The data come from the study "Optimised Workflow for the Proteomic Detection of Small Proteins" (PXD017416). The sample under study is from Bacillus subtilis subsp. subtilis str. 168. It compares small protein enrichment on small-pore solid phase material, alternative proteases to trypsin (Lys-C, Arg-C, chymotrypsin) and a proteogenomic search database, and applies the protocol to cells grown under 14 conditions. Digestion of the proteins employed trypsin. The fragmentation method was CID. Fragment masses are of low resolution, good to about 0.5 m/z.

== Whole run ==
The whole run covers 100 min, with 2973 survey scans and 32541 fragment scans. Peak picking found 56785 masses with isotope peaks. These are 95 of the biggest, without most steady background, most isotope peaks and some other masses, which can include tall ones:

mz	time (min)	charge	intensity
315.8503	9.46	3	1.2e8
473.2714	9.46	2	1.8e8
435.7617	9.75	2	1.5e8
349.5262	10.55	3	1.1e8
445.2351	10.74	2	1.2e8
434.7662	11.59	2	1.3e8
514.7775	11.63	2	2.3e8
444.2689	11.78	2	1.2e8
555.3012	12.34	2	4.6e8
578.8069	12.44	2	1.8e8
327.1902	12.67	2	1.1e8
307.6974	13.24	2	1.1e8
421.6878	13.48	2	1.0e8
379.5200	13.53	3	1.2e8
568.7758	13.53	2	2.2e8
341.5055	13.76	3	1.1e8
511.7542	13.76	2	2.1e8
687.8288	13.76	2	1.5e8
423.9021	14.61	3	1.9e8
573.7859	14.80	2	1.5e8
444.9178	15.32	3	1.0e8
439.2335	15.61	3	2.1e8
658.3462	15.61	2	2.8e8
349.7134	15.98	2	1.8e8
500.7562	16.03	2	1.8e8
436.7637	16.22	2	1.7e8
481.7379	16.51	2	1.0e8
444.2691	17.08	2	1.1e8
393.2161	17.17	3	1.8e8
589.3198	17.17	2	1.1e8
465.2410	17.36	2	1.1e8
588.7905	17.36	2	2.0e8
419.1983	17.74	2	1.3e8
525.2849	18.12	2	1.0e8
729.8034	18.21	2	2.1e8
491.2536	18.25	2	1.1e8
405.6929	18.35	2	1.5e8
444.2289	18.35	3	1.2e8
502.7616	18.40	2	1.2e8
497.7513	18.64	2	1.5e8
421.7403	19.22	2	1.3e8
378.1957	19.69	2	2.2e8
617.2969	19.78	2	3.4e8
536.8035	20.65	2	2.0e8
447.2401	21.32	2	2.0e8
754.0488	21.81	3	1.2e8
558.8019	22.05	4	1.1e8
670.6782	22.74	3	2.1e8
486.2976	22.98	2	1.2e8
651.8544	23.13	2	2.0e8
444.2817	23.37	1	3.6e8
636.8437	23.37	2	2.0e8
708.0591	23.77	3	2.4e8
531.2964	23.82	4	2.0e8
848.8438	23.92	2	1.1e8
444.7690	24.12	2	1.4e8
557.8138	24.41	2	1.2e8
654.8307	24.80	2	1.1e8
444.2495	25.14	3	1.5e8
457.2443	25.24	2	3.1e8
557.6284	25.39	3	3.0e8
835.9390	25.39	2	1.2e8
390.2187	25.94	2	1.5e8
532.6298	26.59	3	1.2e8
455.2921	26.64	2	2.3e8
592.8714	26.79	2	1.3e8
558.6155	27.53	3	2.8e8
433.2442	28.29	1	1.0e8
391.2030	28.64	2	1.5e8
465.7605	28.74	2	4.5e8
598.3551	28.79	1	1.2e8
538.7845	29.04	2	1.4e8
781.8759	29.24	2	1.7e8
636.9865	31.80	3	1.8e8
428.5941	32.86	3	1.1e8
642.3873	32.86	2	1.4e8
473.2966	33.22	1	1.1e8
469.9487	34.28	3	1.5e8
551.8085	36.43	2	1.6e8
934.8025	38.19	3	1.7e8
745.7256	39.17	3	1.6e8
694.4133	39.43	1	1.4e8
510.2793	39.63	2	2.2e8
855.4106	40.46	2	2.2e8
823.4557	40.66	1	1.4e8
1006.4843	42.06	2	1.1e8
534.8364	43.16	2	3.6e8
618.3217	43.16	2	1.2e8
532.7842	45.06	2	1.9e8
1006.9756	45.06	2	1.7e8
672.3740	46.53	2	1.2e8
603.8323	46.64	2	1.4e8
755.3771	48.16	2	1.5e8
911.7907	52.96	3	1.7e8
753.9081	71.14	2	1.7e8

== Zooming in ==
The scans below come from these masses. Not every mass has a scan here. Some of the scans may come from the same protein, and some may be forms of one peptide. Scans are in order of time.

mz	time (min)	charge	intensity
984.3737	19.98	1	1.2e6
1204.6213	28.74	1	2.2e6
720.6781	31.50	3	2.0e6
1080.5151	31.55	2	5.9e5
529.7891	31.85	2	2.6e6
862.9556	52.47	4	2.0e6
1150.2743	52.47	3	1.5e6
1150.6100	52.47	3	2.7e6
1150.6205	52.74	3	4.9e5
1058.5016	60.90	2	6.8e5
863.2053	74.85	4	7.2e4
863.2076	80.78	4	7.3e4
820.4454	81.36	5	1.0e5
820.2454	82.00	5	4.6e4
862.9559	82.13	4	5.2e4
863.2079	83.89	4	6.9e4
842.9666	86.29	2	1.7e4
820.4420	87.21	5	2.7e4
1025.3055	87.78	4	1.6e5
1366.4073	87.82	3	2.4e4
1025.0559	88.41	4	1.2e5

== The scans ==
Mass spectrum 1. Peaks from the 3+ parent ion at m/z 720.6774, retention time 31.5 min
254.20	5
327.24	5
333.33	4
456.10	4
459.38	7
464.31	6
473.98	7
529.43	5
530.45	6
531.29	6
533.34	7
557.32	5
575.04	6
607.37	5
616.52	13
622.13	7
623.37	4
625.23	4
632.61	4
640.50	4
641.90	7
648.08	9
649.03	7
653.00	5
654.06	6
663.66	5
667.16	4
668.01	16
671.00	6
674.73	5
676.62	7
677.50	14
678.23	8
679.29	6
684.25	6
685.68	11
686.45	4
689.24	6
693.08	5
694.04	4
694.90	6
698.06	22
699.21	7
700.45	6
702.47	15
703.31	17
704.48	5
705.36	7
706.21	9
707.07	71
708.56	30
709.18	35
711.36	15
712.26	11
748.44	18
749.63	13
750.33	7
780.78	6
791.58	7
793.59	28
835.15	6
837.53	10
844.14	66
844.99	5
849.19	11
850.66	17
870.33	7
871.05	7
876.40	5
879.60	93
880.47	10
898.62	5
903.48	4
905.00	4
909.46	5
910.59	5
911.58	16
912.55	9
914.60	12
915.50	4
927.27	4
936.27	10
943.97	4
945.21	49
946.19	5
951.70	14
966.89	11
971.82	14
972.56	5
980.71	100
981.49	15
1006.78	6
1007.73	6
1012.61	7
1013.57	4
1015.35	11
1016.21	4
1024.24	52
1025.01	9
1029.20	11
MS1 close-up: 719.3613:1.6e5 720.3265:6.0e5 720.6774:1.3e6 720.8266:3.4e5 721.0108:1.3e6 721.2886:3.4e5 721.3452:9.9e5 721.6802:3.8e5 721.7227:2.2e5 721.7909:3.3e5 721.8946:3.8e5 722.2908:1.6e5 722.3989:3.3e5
Putative peptide: ISAMATSQRDSTYANVMWK, 99%
Marked peaks:
y2	333.33
y3	464.31
y5	677.50
y6	748.44
y7	911.58
y8	1012.61
y13 2+	793.59
y14 2+	844.14
y15 2+	879.60
y16 2+	945.21
y17 2+	980.71
y18 2+	1024.24
b13 2+	707.07
b16 2+	849.19
b17 2+	914.60
y16-H2O 2+	936.27
b12-H2O 2+	616.52
b13-H2O 2+	698.06
y7 isotope	912.55
y8 isotope	1013.57

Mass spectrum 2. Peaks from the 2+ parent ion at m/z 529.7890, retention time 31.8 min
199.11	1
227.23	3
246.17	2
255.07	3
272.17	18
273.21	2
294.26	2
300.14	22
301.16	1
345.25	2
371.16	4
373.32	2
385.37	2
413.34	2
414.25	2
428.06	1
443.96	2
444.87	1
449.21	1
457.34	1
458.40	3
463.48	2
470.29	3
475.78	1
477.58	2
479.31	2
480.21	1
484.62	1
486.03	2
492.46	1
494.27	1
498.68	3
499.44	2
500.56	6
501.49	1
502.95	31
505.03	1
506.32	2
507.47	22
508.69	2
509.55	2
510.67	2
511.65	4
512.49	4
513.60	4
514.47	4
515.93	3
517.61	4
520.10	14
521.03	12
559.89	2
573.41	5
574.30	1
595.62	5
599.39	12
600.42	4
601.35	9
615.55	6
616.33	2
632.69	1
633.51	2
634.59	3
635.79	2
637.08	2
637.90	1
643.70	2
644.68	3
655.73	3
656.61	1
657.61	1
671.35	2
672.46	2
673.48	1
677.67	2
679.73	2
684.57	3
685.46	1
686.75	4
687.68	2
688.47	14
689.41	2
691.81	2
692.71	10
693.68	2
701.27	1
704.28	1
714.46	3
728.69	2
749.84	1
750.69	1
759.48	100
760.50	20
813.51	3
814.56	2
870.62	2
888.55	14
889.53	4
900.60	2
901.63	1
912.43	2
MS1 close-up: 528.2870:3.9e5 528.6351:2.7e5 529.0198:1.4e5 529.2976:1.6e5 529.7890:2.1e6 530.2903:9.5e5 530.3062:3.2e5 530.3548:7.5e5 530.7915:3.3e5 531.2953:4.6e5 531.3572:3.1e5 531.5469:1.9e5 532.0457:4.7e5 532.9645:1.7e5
Putative peptide: (cam)-LEADDIVVK, 85%; else anything else, 15%
Marked peaks:
y2	246.17
y4	458.40
y5	573.41
y6	688.47
y7	759.48
y8	888.55
b2	300.14
b3	371.16
b5	601.35
b6	714.46
b7	813.51
a2	272.17
y5 isotope	574.30
y6 isotope	689.41
y7 isotope	760.50
b7 isotope	814.56
y8 isotope	889.53

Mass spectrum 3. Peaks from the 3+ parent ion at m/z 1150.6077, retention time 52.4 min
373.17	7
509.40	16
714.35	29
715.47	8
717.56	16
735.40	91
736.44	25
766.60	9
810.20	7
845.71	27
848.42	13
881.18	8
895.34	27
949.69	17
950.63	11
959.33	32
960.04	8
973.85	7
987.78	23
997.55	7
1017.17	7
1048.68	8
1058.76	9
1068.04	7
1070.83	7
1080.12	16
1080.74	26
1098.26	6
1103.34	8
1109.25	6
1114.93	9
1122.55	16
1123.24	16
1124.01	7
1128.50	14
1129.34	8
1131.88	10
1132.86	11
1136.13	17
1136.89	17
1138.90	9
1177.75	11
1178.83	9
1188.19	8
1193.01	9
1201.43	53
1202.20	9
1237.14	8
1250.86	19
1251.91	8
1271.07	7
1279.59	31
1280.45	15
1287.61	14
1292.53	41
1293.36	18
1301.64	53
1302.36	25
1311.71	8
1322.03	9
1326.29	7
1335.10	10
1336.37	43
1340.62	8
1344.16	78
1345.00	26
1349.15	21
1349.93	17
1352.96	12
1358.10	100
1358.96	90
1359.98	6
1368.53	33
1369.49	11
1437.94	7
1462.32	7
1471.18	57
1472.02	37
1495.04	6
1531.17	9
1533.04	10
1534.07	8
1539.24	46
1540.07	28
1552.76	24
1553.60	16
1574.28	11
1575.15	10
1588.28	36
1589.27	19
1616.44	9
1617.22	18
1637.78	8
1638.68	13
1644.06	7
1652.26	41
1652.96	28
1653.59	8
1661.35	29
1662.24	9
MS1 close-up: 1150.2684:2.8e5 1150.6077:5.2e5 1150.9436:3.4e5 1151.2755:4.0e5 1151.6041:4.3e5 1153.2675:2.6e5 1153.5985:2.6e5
Putative peptide: RTDVLESRIYNIASAVQGGQ(deam)IEVTIPEYAGAK, 40%; else RTDVLESRIYNIASAVQ(deam)GGQIEVTIPEYAGAK, 35%; else RTDVLESRIYN(deam)IASAVQGGQIEVTIPEYAGAK, 10%
Positional isomers that this scan does not fully resolve.
Marked peaks, assuming the first:
y5	509.40
y7	735.40
y8	848.42
y10	1048.68
y11	1177.75
y17 2+	881.18
y19 2+	960.04
y22 2+	1109.25
y26 2+	1368.53
y29 2+	1539.24
b3	373.17
b6	714.35
b13 2+	766.60
b14 2+	810.20
b15 2+	845.71
b16 2+	895.34
b17 2+	959.33
b20 2+	1080.74
b22 2+	1201.43
b24 2+	1301.64
b25 2+	1358.10
b27 2+	1471.18
b28 2+	1552.76
b29 2+	1588.28
b30 2+	1617.22
b31 2+	1652.26
b25-H2O 2+	1349.15
b27-H2O 2+	1462.32
b6 isotope	715.47
y7 isotope	736.44
y11 isotope	1178.83

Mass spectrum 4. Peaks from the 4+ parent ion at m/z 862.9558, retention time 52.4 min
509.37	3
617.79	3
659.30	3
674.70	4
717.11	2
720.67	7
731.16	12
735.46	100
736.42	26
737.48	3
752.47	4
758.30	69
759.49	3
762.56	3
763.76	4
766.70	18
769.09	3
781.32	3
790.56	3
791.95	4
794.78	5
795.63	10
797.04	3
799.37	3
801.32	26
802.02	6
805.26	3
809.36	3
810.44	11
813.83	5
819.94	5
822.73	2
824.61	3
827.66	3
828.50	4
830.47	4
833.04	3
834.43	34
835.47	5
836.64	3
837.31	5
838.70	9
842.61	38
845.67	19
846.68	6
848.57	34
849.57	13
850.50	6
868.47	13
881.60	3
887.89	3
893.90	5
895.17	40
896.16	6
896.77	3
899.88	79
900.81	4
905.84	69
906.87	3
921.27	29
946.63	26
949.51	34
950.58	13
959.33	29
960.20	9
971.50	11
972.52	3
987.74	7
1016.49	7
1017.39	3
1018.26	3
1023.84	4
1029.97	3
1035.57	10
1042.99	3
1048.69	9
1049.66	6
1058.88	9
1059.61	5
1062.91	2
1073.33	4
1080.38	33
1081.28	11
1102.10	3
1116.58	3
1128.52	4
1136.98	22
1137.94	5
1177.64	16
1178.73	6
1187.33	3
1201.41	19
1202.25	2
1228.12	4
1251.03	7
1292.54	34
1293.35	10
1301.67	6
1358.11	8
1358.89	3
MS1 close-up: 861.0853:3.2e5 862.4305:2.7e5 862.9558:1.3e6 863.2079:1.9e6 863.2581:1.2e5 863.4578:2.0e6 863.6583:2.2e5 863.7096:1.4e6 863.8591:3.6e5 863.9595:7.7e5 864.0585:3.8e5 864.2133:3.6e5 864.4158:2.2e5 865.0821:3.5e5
Putative peptide: RTDVLESRIYNIASAVQGGQIEVTIPEYAGAK, 99%
Marked peaks:
y5	509.37
y7	735.46
y8	848.57
y9	949.51
y10	1048.69
y11	1177.64
b12 2+	731.16
b13 2+	766.70
b15 2+	845.67
b16 2+	895.17
b20 2+	1080.38
b21 2+	1136.98
b21 3+	758.30
b22 2+	1201.41
b23 3+	834.43
b25 2+	1358.11
b25 3+	905.84
b28 3+	1035.57
b7 or b22 3+	801.32
b17 2+ or y19 2+	959.33
y7 isotope	736.42
y8 isotope	849.57
y9 isotope	950.58
y10 isotope	1049.66
y11 isotope	1178.73

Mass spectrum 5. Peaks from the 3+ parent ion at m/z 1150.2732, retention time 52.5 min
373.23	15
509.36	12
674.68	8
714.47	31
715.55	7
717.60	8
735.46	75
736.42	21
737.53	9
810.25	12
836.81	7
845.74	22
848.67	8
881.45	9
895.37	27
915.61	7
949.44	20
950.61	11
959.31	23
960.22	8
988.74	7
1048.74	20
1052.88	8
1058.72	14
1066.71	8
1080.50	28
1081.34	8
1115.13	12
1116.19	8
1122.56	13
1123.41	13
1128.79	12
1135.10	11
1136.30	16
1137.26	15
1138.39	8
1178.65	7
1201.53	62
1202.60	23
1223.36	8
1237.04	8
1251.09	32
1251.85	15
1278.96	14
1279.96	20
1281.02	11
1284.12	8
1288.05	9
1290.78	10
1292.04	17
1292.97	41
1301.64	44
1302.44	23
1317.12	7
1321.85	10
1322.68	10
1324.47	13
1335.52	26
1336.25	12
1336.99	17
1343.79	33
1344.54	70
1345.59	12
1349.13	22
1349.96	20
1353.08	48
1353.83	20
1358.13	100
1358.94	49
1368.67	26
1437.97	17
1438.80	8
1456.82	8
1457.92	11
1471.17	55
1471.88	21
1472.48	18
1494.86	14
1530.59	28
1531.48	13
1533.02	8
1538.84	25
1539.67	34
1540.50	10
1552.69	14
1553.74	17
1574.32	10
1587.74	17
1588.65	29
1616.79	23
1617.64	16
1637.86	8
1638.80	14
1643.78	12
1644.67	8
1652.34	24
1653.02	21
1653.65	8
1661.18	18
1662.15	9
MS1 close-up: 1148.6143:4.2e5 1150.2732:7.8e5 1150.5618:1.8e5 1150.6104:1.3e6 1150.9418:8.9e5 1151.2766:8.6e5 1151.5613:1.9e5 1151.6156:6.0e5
Same neutral mass as scan 4, in a different charge state and at about the same time. Recurring here: scan 4's b16 2+, b20 2+, b22 2+, b25 2+, y5, y7, y9 and y10.
Putative peptide: RTDVLESRIYNIASAVQGGQIEVTIPEYAGAK, 99%
Marked peaks:
y5	509.36
y7	735.46
y9	949.44
y10	1048.74
y12	1290.78
y15	1533.02
y26 2+	1368.67
y29 2+	1538.84
b3	373.23
b6	714.47
b11 2+	674.68
b14 2+	810.25
b15 2+	845.74
b16 2+	895.37
b20 2+	1080.50
b22 2+	1201.53
b23 2+	1251.09
b24 2+	1301.64
b25 2+	1358.13
b27 2+	1471.17
b28 2+	1552.69
b30 2+	1616.79
b31 2+	1652.34
y31-H2O 2+	1637.86
b17 2+ or y19 2+	959.31
b6 isotope	715.55
y7 isotope	736.42
y9 isotope	950.61

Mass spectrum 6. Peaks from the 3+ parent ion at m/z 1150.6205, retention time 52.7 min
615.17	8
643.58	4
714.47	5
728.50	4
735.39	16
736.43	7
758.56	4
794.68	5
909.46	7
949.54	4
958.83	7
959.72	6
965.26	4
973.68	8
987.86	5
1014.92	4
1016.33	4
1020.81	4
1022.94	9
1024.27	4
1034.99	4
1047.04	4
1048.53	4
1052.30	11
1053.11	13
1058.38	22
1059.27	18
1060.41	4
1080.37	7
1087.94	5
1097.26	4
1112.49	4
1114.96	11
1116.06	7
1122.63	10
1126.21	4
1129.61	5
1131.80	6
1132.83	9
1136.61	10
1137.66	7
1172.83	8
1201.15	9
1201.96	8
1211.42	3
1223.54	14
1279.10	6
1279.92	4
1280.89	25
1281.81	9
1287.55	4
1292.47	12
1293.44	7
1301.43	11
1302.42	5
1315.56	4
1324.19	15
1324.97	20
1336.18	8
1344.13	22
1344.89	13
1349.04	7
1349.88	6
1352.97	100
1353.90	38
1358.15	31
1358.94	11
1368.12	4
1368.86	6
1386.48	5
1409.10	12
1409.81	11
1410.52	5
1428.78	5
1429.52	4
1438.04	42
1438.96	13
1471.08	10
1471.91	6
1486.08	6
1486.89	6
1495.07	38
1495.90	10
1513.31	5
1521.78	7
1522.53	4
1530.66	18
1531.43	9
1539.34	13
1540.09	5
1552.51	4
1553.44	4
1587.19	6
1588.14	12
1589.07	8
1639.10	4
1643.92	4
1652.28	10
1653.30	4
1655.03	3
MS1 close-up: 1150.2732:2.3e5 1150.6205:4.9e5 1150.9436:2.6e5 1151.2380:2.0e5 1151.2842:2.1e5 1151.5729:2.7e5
Putative peptide: RTDVLESRIYNIASAVQGGQIEVTIPEYAGAK picked at isotope +1, 55%; else RTDVLESRIYN(deam)IASAVQGGQIEVTIPEYAGAK, 20%; else RTDVLESRIYNIASAVQGGQ(deam)IEVTIPEYAGAK, 10%; else RTDVLESRIYNIASAVQ(deam)GGQIEVTIPEYAGAK, 5%
The extra dalton could be deamidation or an isotope peak.
Marked peaks, assuming the first:
y7	735.39
y9	949.54
y10	1048.53
y25 2+	1324.97
b6	714.47
b21 2+	1136.61
b22 2+	1201.15
b24 2+	1301.43
b25 2+	1358.15
b27 2+	1471.08
b28 2+	1552.51
b29 2+	1588.14
b31 2+	1652.28
y7 isotope	736.43

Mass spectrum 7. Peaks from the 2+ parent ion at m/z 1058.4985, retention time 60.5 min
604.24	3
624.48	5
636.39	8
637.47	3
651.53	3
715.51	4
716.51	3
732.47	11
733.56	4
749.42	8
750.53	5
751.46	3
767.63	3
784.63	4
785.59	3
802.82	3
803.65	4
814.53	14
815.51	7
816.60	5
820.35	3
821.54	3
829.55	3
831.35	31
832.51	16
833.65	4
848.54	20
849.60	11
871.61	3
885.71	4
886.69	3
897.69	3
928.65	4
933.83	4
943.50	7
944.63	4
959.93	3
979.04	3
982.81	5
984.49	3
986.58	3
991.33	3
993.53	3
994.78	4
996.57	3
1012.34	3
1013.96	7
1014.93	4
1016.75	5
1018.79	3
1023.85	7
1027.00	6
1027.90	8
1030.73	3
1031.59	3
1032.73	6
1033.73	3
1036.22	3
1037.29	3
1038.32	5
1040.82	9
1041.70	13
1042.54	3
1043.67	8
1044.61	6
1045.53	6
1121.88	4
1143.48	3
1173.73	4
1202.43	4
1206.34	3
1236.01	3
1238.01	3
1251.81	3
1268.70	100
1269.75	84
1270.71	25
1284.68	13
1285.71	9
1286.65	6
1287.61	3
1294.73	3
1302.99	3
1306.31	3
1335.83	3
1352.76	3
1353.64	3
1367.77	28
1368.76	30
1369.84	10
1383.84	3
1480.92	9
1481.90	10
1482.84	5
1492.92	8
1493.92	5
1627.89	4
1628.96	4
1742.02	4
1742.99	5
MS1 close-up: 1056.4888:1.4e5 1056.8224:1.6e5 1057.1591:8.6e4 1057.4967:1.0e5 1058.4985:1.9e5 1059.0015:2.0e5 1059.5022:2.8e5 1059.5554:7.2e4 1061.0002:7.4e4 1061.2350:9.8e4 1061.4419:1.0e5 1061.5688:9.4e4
Putative peptide: M(ox)NLNFIVPDINMTFGDMK, 90%
Marked peaks:
y7	829.55
y8	943.50
y11	1268.70
y12	1367.77
y13	1480.92
y14	1627.89
y14 2+	814.53
y15	1742.02
b5	636.39
b6	749.42
b7	848.54
b10	1173.73
b6-NH3	732.47
b8-NH3	928.65
b9-NH3	1043.67
b5 isotope	637.47
b6-NH3 isotope	733.56
b6 isotope	750.53
b7 isotope	849.60
y8 isotope	944.63
b9-NH3 isotope	1044.61
y11 isotope	1269.75
y12 isotope	1368.76
y13 isotope	1481.90
y14 isotope	1628.96

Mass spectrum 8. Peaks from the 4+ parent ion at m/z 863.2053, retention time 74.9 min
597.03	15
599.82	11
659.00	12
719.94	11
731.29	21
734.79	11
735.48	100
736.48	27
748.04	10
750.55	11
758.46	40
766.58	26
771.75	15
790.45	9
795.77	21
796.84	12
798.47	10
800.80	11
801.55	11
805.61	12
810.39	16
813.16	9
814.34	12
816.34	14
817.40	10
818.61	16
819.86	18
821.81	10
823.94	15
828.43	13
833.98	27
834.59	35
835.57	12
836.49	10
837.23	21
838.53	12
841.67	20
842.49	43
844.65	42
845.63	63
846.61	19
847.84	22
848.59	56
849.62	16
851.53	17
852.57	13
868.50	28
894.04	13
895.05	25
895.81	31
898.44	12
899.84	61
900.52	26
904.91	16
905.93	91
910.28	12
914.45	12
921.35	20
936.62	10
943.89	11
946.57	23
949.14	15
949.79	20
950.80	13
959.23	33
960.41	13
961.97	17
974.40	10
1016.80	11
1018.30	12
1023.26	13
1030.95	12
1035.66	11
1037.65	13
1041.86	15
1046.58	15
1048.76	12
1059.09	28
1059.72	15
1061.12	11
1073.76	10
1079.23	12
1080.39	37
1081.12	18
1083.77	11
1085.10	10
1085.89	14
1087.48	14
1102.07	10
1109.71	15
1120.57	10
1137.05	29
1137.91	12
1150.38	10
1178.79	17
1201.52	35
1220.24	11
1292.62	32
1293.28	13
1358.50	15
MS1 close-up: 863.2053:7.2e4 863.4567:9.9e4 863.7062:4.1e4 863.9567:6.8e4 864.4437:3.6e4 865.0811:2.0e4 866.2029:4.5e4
Putative peptide: RTDVLESRIYNIASAVQGGQ(deam)IEVTIPEYAGAK, 35%; else RTDVLESRIYN(deam)IASAVQGGQIEVTIPEYAGAK, 25%; else RTDVLESRIYNIASAVQ(deam)GGQIEVTIPEYAGAK, 20%; else RTDVLESR(cit)IYNIASAVQGGQIEVTIPEYAGAK, 10%
Positional isomers that this scan does not fully resolve.
Marked peaks, assuming the first:
y7	735.48
y8	848.59
y10	1048.76
b13 2+	766.58
b15 2+	845.63
b16 2+	895.05
b17 2+	959.23
b20 2+	1080.39
b21 2+	1137.05
b21 3+	758.46
b22 2+	1201.52
b23 3+	834.59
b25 2+	1358.50
b25 3+	905.93
b7 or b22 3+	801.55
y7 isotope	736.48
y8 isotope	849.62

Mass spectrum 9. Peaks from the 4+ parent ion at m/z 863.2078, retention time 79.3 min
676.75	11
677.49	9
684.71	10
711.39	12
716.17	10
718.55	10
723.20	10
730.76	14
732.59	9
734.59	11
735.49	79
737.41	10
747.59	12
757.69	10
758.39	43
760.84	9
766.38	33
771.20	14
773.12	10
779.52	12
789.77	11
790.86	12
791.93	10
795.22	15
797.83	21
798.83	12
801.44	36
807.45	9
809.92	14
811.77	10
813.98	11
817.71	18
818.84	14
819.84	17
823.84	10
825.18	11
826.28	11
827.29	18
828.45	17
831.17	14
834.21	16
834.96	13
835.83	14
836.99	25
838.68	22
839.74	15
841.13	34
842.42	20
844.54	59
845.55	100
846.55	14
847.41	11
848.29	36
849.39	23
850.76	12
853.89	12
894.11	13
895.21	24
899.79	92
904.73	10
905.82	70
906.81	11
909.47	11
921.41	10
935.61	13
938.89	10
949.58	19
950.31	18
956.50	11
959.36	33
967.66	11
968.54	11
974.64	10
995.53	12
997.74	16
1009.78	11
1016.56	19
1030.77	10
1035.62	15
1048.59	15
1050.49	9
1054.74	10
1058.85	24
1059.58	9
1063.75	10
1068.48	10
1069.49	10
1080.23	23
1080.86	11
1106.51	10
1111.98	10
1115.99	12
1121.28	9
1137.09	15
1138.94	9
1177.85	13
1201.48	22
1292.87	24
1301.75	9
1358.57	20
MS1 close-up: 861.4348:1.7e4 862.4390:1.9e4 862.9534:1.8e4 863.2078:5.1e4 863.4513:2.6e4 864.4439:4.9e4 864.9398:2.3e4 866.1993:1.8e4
Compared with scan 5, this peptide measures about 1.00 Da heavier. Recurring here: that scan's b15 2+, b16 2+, b20 2+, b24 2+, y7, y9 and y10.
Putative peptide: RTDVLESRIYNIASAVQ(deam)GGQIEVTIPEYAGAK, 50%; else RTDVLESRIYNIASAVQGGQIEVTIPEYAGAK picked at isotope +1, 35%; else RTDVLESRIYNIASAVQGGQ(deam)IEVTIPEYAGAK, 5%
Marked peaks, assuming the first:
y7	735.49
y8	848.29
y9	949.58
y10	1048.59
y20 2+	995.53
b7	801.44
b13 2+	766.38
b15 2+	845.55
b16 2+	895.21
b17 2+	959.36
b19 2+	1016.56
b20 2+	1080.86
b21 2+	1137.09
b24 2+	1301.75
b25 3+	905.82
y8 isotope	849.39

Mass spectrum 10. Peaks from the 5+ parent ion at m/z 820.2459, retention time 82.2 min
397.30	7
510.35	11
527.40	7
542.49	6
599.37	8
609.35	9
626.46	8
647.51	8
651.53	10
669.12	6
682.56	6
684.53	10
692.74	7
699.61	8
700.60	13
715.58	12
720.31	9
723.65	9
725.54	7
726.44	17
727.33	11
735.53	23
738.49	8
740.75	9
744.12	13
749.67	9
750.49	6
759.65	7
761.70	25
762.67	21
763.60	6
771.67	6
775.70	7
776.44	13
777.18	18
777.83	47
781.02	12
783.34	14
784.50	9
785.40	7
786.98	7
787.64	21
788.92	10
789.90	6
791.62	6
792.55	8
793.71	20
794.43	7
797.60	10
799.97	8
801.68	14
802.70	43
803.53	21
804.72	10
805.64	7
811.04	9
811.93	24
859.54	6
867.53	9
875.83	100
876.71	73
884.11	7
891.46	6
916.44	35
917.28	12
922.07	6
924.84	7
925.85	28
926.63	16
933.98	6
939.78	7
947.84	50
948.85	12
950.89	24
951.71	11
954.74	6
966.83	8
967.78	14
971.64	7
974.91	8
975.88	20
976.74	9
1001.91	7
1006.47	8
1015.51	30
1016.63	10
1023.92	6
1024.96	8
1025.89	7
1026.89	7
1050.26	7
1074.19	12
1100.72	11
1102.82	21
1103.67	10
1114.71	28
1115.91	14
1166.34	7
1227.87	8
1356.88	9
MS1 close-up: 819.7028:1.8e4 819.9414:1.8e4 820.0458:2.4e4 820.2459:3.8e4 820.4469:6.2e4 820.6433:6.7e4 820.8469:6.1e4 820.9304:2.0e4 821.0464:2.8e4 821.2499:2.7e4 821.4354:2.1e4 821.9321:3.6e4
Putative peptide: ALIVTADANEAVALSARNIPGVTVVEAN(deam)GINVLDVVNHEK, 70%; else ALIVTADANEAVALSARNIPGVTVVEANGIN(deam)VLDVVNHEK, 10%; else anything else, 20%
Positional isomers that this scan does not fully resolve.
Marked peaks, assuming the first:
y4	527.40
y5	626.46
y6	725.54
y13 2+	726.44
y16 2+	875.83
y21 2+	1102.82
b4	397.30
b7	684.53
b22 2+	1074.19
y5-NH3	609.35
b21-H2O 2+	1015.51
b19 2+ or y27-H2O 3+	947.84

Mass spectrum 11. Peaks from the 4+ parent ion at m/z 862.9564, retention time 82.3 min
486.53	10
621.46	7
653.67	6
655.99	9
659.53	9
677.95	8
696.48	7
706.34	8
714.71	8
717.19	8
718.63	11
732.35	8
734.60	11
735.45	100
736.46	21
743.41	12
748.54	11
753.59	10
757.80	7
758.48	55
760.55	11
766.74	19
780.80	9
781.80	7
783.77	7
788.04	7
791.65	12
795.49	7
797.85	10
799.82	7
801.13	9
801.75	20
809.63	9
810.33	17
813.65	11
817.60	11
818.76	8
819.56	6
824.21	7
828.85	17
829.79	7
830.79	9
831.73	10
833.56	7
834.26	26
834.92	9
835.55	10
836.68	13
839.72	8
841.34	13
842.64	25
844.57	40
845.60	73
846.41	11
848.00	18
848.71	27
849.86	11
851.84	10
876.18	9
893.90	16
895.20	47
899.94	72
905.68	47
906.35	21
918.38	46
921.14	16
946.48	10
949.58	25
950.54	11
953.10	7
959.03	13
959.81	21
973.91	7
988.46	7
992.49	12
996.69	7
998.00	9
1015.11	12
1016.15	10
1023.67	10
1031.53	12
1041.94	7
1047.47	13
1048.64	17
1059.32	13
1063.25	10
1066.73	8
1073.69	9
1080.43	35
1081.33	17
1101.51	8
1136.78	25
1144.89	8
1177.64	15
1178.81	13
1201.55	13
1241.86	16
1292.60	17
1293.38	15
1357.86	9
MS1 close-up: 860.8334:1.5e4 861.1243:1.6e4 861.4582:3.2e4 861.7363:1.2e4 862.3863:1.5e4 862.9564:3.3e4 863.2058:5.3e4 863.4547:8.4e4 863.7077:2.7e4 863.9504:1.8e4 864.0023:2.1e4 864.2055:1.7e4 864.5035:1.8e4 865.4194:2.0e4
The same neutral mass as scan 5, at another charge, but 30 min later. The peaks in common include that scan's b15 2+, b16 2+, b20 2+, b25 2+, y7, y9 and y10.
Putative peptide: RTDVLESRIYNIASAVQGGQIEVTIPEYAGAK, 99%
Marked peaks:
y7	735.45
y8	848.71
y9	949.58
y10	1048.64
y11	1177.64
y19 2+	959.81
b15 2+	845.60
b16 2+	895.20
b20 2+	1080.43
b21 2+	1136.78
b21 3+	758.48
b25 2+	1357.86
b25 3+	905.68
y6-NH3	621.46
b6-H2O	696.48
y7 isotope	736.46
y8 isotope	849.86
y9 isotope	950.54
y11 isotope	1178.81

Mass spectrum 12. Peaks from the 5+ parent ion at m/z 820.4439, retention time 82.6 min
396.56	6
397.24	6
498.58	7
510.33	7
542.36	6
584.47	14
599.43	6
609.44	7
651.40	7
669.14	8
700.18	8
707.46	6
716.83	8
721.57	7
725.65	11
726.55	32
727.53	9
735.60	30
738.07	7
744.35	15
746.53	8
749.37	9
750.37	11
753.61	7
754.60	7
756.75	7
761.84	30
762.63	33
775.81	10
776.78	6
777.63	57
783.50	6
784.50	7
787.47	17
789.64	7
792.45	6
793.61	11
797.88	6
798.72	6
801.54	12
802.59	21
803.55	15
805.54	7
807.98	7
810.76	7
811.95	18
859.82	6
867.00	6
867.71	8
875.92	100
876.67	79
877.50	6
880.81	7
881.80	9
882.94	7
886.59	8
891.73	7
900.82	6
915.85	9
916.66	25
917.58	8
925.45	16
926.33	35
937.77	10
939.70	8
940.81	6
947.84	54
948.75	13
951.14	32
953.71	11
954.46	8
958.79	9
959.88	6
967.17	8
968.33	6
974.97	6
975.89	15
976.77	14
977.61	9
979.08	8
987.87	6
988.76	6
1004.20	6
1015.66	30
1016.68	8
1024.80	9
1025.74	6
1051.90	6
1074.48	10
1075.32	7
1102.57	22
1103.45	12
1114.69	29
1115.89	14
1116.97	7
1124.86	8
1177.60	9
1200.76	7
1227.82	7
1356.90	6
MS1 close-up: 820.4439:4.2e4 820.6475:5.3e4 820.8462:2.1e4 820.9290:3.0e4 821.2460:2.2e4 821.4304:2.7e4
Putative peptide: ALIVTADANEAVALSARNIPGVTVVEANGIN(deam)VLDVVNHEK picked at isotope +1, 40%; else ALIVTADANEAVALSARN(deam)IPGVTVVEAN(deam)GINVLDVVNHEK, 15%; else ALIVTADAN(deam)EAVALSARNIPGVTVVEAN(deam)GINVLDVVNHEK, 10%; else ALIVTADANEAVALSARN(deam)IPGVTVVEANGINVLDVVN(deam)HEK, 5%; else anything else, 30%
Marked peaks, assuming the first:
y10 2+	584.47
y13 2+	726.55
y16 2+	875.92
y17 2+	925.45
y21 2+	1102.57
y21 3+	735.60
b4	397.24
b21 2+	1024.80
b22 2+	1074.48
b23 2+	1124.86
y6-H2O	707.46
b21-H2O 2+	1015.66
b19 2+ or y27-H2O 3+	947.84
y27 3+ or y8	953.71

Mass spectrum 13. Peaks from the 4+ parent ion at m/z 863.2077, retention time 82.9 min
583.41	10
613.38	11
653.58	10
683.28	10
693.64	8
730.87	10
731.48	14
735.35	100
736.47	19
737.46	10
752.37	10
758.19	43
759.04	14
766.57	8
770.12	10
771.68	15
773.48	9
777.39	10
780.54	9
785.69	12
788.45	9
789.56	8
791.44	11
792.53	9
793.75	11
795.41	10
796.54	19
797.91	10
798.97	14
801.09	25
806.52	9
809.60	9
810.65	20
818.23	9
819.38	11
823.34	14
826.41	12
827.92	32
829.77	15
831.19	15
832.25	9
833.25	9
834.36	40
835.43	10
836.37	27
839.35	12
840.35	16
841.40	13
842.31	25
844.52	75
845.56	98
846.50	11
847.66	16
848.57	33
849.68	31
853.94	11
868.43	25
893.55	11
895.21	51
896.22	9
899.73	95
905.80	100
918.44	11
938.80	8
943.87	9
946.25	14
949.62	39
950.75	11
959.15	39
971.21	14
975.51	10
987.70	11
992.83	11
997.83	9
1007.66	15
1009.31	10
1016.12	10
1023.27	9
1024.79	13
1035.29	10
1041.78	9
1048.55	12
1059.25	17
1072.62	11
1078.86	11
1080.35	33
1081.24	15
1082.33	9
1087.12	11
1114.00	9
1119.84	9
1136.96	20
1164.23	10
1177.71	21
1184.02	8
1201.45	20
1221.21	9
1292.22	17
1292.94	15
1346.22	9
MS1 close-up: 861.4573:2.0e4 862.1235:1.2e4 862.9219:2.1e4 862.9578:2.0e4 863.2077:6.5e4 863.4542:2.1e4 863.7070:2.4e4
Putative peptide: RTDVLESRIYNIASAVQGGQIEVTIPEYAGAK picked at isotope +1, 55%; else RTDVLESRIYNIASAVQGGQ(deam)IEVTIPEYAGAK, 25%; else anything else, 20%
Marked peaks, assuming the first:
y7	735.35
y8	848.57
y9	949.62
y10	1048.55
y11	1177.71
y16 2+	831.19
b15 2+	845.56
b16 2+	895.21
b17 2+	959.15
b19 2+	1016.12
b20 2+	1080.35
b21 3+	758.19
b22 2+	1201.45
b23 3+	834.36
b25 3+	905.80
y7 isotope	736.47
y9 isotope	950.75

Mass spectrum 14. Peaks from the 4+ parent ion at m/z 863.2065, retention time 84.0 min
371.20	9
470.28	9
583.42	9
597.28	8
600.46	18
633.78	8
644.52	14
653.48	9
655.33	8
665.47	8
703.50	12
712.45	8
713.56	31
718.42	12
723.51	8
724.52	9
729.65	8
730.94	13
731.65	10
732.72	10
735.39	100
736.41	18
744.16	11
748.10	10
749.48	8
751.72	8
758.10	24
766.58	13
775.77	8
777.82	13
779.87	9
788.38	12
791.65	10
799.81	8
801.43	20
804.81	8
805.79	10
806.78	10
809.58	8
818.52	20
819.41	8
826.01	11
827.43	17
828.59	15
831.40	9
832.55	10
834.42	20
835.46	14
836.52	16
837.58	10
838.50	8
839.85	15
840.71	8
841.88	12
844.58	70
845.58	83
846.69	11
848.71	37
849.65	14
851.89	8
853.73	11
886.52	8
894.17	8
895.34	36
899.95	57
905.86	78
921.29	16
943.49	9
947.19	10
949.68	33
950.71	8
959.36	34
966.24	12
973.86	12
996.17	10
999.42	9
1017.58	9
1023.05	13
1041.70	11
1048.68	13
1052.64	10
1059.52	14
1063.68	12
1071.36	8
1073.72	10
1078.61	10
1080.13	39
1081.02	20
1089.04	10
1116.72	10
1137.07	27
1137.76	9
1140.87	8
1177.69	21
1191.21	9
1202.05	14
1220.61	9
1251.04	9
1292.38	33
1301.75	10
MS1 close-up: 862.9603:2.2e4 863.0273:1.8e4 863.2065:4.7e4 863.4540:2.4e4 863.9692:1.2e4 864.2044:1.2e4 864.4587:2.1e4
Putative peptide: RTDVLESRIYNIASAVQGGQ(deam)IEVTIPEYAGAK, 45%; else RTDVLESRIYNIASAVQ(deam)GGQIEVTIPEYAGAK, 30%; else RTDVLESRIYNIASAVQGGQIEVTIPEYAGAK picked at isotope +1, 5%; else anything else, 20%
Marked peaks, assuming the first:
y7	735.39
y8	848.71
y9	949.68
y10	1048.68
y11	1177.69
b7	801.43
b12 2+	730.94
b13 2+	766.58
b15 2+	845.58
b16 2+	895.34
b17 2+	959.36
b21 2+	1137.07
b24 2+	1301.75
b25 3+	905.86
y7-NH3	718.42
y16 2+ or y8-NH3	831.40
y7 isotope	736.41
y8 isotope	849.65
y9 isotope	950.71

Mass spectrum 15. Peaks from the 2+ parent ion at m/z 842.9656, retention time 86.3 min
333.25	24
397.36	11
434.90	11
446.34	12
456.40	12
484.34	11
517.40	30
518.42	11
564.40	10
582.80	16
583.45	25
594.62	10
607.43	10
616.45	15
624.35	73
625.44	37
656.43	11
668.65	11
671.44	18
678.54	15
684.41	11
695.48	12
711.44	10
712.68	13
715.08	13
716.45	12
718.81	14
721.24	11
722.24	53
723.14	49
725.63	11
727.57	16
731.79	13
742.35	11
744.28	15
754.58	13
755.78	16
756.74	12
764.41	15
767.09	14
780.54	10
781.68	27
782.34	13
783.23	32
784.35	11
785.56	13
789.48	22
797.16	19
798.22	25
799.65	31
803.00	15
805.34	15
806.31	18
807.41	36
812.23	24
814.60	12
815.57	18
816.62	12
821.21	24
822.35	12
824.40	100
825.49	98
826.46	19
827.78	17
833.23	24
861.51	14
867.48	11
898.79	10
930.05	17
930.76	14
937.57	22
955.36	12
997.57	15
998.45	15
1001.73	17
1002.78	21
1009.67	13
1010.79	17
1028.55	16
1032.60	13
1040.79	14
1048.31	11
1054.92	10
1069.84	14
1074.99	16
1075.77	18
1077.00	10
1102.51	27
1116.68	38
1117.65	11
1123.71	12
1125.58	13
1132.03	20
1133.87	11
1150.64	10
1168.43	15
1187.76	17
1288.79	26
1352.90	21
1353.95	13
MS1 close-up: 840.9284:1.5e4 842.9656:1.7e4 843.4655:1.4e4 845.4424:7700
Putative peptide: ALIVTADANEAVALSAR, 99%
Marked peaks:
y3	333.25
y4	446.34
y5	517.40
y6	616.45
y10	1001.73
y11	1116.68
y12	1187.76
y13	1288.79
y16 2+	807.41
b4	397.36
b7	684.41
b14	1352.90
y5 isotope	518.42
y11 isotope	1117.65
b14 isotope	1353.95

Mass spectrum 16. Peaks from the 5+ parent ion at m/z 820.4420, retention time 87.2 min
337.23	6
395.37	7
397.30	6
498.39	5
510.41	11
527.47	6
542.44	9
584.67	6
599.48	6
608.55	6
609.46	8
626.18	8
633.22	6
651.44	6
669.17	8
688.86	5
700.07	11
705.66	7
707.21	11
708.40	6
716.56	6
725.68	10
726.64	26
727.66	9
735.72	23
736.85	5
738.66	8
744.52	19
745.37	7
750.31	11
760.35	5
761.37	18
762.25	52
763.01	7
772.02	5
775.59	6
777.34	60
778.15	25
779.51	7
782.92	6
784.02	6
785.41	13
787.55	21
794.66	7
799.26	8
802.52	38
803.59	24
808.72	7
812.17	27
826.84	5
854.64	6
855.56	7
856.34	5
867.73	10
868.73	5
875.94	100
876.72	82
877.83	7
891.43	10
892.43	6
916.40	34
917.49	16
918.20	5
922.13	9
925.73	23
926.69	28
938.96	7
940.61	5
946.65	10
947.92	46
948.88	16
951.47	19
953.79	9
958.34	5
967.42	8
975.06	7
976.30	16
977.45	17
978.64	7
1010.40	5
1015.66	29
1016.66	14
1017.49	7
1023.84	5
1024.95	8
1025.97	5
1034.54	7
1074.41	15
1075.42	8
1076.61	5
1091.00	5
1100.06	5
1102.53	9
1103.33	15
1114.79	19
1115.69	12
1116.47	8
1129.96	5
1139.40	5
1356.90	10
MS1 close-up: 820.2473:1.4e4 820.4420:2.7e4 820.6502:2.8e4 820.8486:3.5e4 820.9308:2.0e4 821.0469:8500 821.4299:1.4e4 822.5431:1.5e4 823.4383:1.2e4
Putative peptide: ALIVTADANEAVALSARN(deam)IPGVTVVEAN(deam)GINVLDVVNHEK, 35%; else ALIVTADAN(deam)EAVALSARNIPGVTVVEAN(deam)GINVLDVVNHEK, 20%; else ALIVTADANEAVALSARNIPGVTVVEAN(deam)GIN(deam)VLDVVNHEK, 20%; else ALIVTADANEAVALSARN(deam)IPGVTVVEANGIN(deam)VLDVVNHEK, 5%; else anything else, 20%
Positional isomers that this scan does not fully resolve.
Marked peaks, assuming the first:
y5	626.18
y13 2+	726.64
y14 2+	762.25
y16 2+	875.94
y17 2+	925.73
y18 2+	976.30
y21 2+	1102.53
y21 3+	735.72
y26 3+	916.40
b4	397.30
b5	498.39
b18 2+	891.43
b19 2+	947.92

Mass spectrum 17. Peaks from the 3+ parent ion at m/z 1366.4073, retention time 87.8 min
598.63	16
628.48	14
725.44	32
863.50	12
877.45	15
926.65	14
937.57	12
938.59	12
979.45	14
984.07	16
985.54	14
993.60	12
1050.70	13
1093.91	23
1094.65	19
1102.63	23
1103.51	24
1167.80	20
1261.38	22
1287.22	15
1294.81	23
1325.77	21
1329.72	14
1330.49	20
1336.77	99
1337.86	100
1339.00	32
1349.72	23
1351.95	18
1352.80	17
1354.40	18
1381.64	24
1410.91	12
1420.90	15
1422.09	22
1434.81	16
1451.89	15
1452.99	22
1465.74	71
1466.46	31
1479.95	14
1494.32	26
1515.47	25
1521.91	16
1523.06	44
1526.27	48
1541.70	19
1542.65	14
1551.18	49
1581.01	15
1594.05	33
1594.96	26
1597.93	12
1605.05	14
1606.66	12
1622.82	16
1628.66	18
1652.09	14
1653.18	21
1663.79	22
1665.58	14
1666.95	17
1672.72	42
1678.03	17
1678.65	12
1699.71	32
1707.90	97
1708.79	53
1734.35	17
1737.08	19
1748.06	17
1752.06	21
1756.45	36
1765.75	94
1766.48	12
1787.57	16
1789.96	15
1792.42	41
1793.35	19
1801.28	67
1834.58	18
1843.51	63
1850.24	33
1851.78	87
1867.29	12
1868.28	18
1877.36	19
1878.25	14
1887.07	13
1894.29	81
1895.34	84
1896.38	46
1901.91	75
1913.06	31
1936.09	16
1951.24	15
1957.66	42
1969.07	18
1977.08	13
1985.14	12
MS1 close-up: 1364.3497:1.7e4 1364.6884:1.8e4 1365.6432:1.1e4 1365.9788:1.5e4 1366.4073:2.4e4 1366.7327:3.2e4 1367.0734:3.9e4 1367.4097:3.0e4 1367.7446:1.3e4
Putative peptide: ALIVTADANEAVALSARNIPGVTVVEAN(deam)GINVLDVVNHEK, 40%; else ALIVTADANEAVALSARNIPGVTVVEANGIN(deam)VLDVVNHEK, 5%; else anything else, 55%
Positional isomers that this scan does not fully resolve.
Marked peaks, assuming the first:
y6	725.44
y12	1336.77
y13	1451.89
y14	1523.06
y15	1652.09
y17	1850.24
y18	1951.24
y24 3+	863.50
y28 2+	1465.74
y33 2+	1707.90
b17	1666.95
b19	1894.29
b28 2+	1381.64
b30 2+	1466.46
y12 isotope	1337.86
b19 isotope	1895.34

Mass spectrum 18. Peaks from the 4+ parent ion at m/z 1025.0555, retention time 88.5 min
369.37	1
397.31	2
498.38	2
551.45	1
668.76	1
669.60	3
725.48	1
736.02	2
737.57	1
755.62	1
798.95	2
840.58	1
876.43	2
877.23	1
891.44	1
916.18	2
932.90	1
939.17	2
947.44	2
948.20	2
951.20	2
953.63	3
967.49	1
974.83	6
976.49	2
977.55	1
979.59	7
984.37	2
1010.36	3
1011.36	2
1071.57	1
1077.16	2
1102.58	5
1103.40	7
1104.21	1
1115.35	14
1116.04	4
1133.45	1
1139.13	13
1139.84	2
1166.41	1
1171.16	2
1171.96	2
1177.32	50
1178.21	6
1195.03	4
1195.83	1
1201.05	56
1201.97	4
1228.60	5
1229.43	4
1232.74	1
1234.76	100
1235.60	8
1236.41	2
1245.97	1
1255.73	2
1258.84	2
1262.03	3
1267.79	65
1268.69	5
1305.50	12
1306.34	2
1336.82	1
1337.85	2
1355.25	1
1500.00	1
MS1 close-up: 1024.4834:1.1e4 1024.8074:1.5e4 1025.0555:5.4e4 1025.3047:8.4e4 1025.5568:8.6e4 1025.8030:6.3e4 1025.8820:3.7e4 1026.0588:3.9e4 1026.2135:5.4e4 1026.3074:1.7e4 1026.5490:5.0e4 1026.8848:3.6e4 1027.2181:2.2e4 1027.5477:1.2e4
Putative peptide: ALIVTADANEAVALSARNIPGVTVVEAN(deam)GINVLDVVNHEK, 70%; else ALIVTADANEAVALSARNIPGVTVVEANGINVLDVVNHEK picked at isotope +1, 15%; else anything else, 15%
Marked peaks, assuming the first:
y21 2+	1102.58
y29 3+	1010.36
y34 3+	1177.32
y35 3+	1201.05
y36 3+	1234.76
y37 3+	1267.79
y38 3+	1305.50
y32 3+ or b23-H2O 2+	1115.35

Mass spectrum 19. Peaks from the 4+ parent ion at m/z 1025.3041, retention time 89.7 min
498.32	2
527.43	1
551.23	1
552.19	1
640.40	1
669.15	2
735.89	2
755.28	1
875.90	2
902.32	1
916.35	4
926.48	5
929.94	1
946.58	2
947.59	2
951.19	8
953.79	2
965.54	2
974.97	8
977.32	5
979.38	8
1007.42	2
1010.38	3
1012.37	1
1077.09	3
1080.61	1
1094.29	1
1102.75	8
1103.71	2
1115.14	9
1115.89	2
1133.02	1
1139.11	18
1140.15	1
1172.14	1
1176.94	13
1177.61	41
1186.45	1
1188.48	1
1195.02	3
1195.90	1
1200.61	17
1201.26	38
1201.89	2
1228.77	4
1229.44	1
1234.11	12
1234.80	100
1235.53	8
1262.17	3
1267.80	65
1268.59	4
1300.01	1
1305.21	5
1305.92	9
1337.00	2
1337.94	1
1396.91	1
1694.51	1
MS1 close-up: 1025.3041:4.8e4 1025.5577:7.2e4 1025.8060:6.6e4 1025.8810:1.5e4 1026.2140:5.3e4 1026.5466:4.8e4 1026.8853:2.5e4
Putative peptide: ALIVTADANEAVALSARNIPGVTVVEAN(deam)GINVLDVVNHEK picked at isotope +1, 75%; else ALIVTADANEAVALSARNIPGVTVVEANGIN(deam)VLDVVNHEK picked at isotope +1, 10%; else anything else, 15%
Marked peaks, assuming the first:
y21 2+	1102.75
y28 3+	977.32
y29 3+	1010.38
y31 3+	1077.09
y32 3+	1115.14
y34 3+	1176.94
y35 3+	1200.61
y36 3+	1234.80
y37 3+	1267.80
y38 3+	1305.21

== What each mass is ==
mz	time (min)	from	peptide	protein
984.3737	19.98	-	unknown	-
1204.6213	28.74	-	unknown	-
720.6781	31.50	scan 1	ISAMATSQRDSTYANVMWK	ydcP
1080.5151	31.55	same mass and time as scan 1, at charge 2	ISAMATSQRDSTYANVMWK	ydcP
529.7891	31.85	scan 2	(cam)-LEADDIVVK	ydcP
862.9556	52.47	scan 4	RTDVLESRIYNIASAVQGGQIEVTIPEYAGAK	ydcP
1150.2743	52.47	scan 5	RTDVLESRIYNIASAVQGGQIEVTIPEYAGAK	ydcP
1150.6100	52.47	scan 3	RTDVLESRIYNIASAVQGGQ(deam)IEVTIPEYAGAK (site uncertain)	ydcP
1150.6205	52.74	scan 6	RTDVLESRIYNIASAVQGGQIEVTIPEYAGAK picked at isotope +1 (uncertain)	ydcP
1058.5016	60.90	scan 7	M(ox)NLNFIVPDINMTFGDMK	ydcP
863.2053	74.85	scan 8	RTDVLESRIYNIASAVQGGQ(deam)IEVTIPEYAGAK (site uncertain)	ydcP
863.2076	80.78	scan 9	RTDVLESRIYNIASAVQ(deam)GGQIEVTIPEYAGAK (modification uncertain)	ydcP
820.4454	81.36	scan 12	ALIVTADANEAVALSARNIPGVTVVEANGIN(deam)VLDVVNHEK picked at isotope +1 (only a guess)	rplD, if the peptide is right
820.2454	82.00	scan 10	ALIVTADANEAVALSARNIPGVTVVEAN(deam)GINVLDVVNHEK (uncertain)	rplD, if the peptide is right
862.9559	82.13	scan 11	RTDVLESRIYNIASAVQGGQIEVTIPEYAGAK	ydcP
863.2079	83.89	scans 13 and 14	RTDVLESRIYNIASAVQGGQIEVTIPEYAGAK picked at isotope +1 (modification uncertain)	ydcP
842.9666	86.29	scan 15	ALIVTADANEAVALSAR	rplD
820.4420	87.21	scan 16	ALIVTADANEAVALSARN(deam)IPGVTVVEAN(deam)GINVLDVVNHEK (site uncertain)	rplD
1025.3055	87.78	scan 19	ALIVTADANEAVALSARNIPGVTVVEAN(deam)GINVLDVVNHEK picked at isotope +1 (uncertain)	rplD
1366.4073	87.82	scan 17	ALIVTADANEAVALSARNIPGVTVVEAN(deam)GINVLDVVNHEK (only a guess)	rplD, if the peptide is right
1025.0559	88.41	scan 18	ALIVTADANEAVALSARNIPGVTVVEAN(deam)GINVLDVVNHEK (modification uncertain)	rplD

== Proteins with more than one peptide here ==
- Scans 1, 2, 3, 4, 5, 6, 7, 8, 9, 11 and 13: 4 peptides of Putative uncharacterized protein YdcP (ydcP, P96633). These scans cover residues 1-18, 36-67 and 82-109 of its 126 residues. Scan 14 may belong here too.
- Scans 15, 16, 18 and 19: 2 peptides of Large ribosomal subunit protein uL4 (rplD, P42921). These scans cover residues 152-191 of its 207 residues. Scans 10, 12 and 17 may belong here too.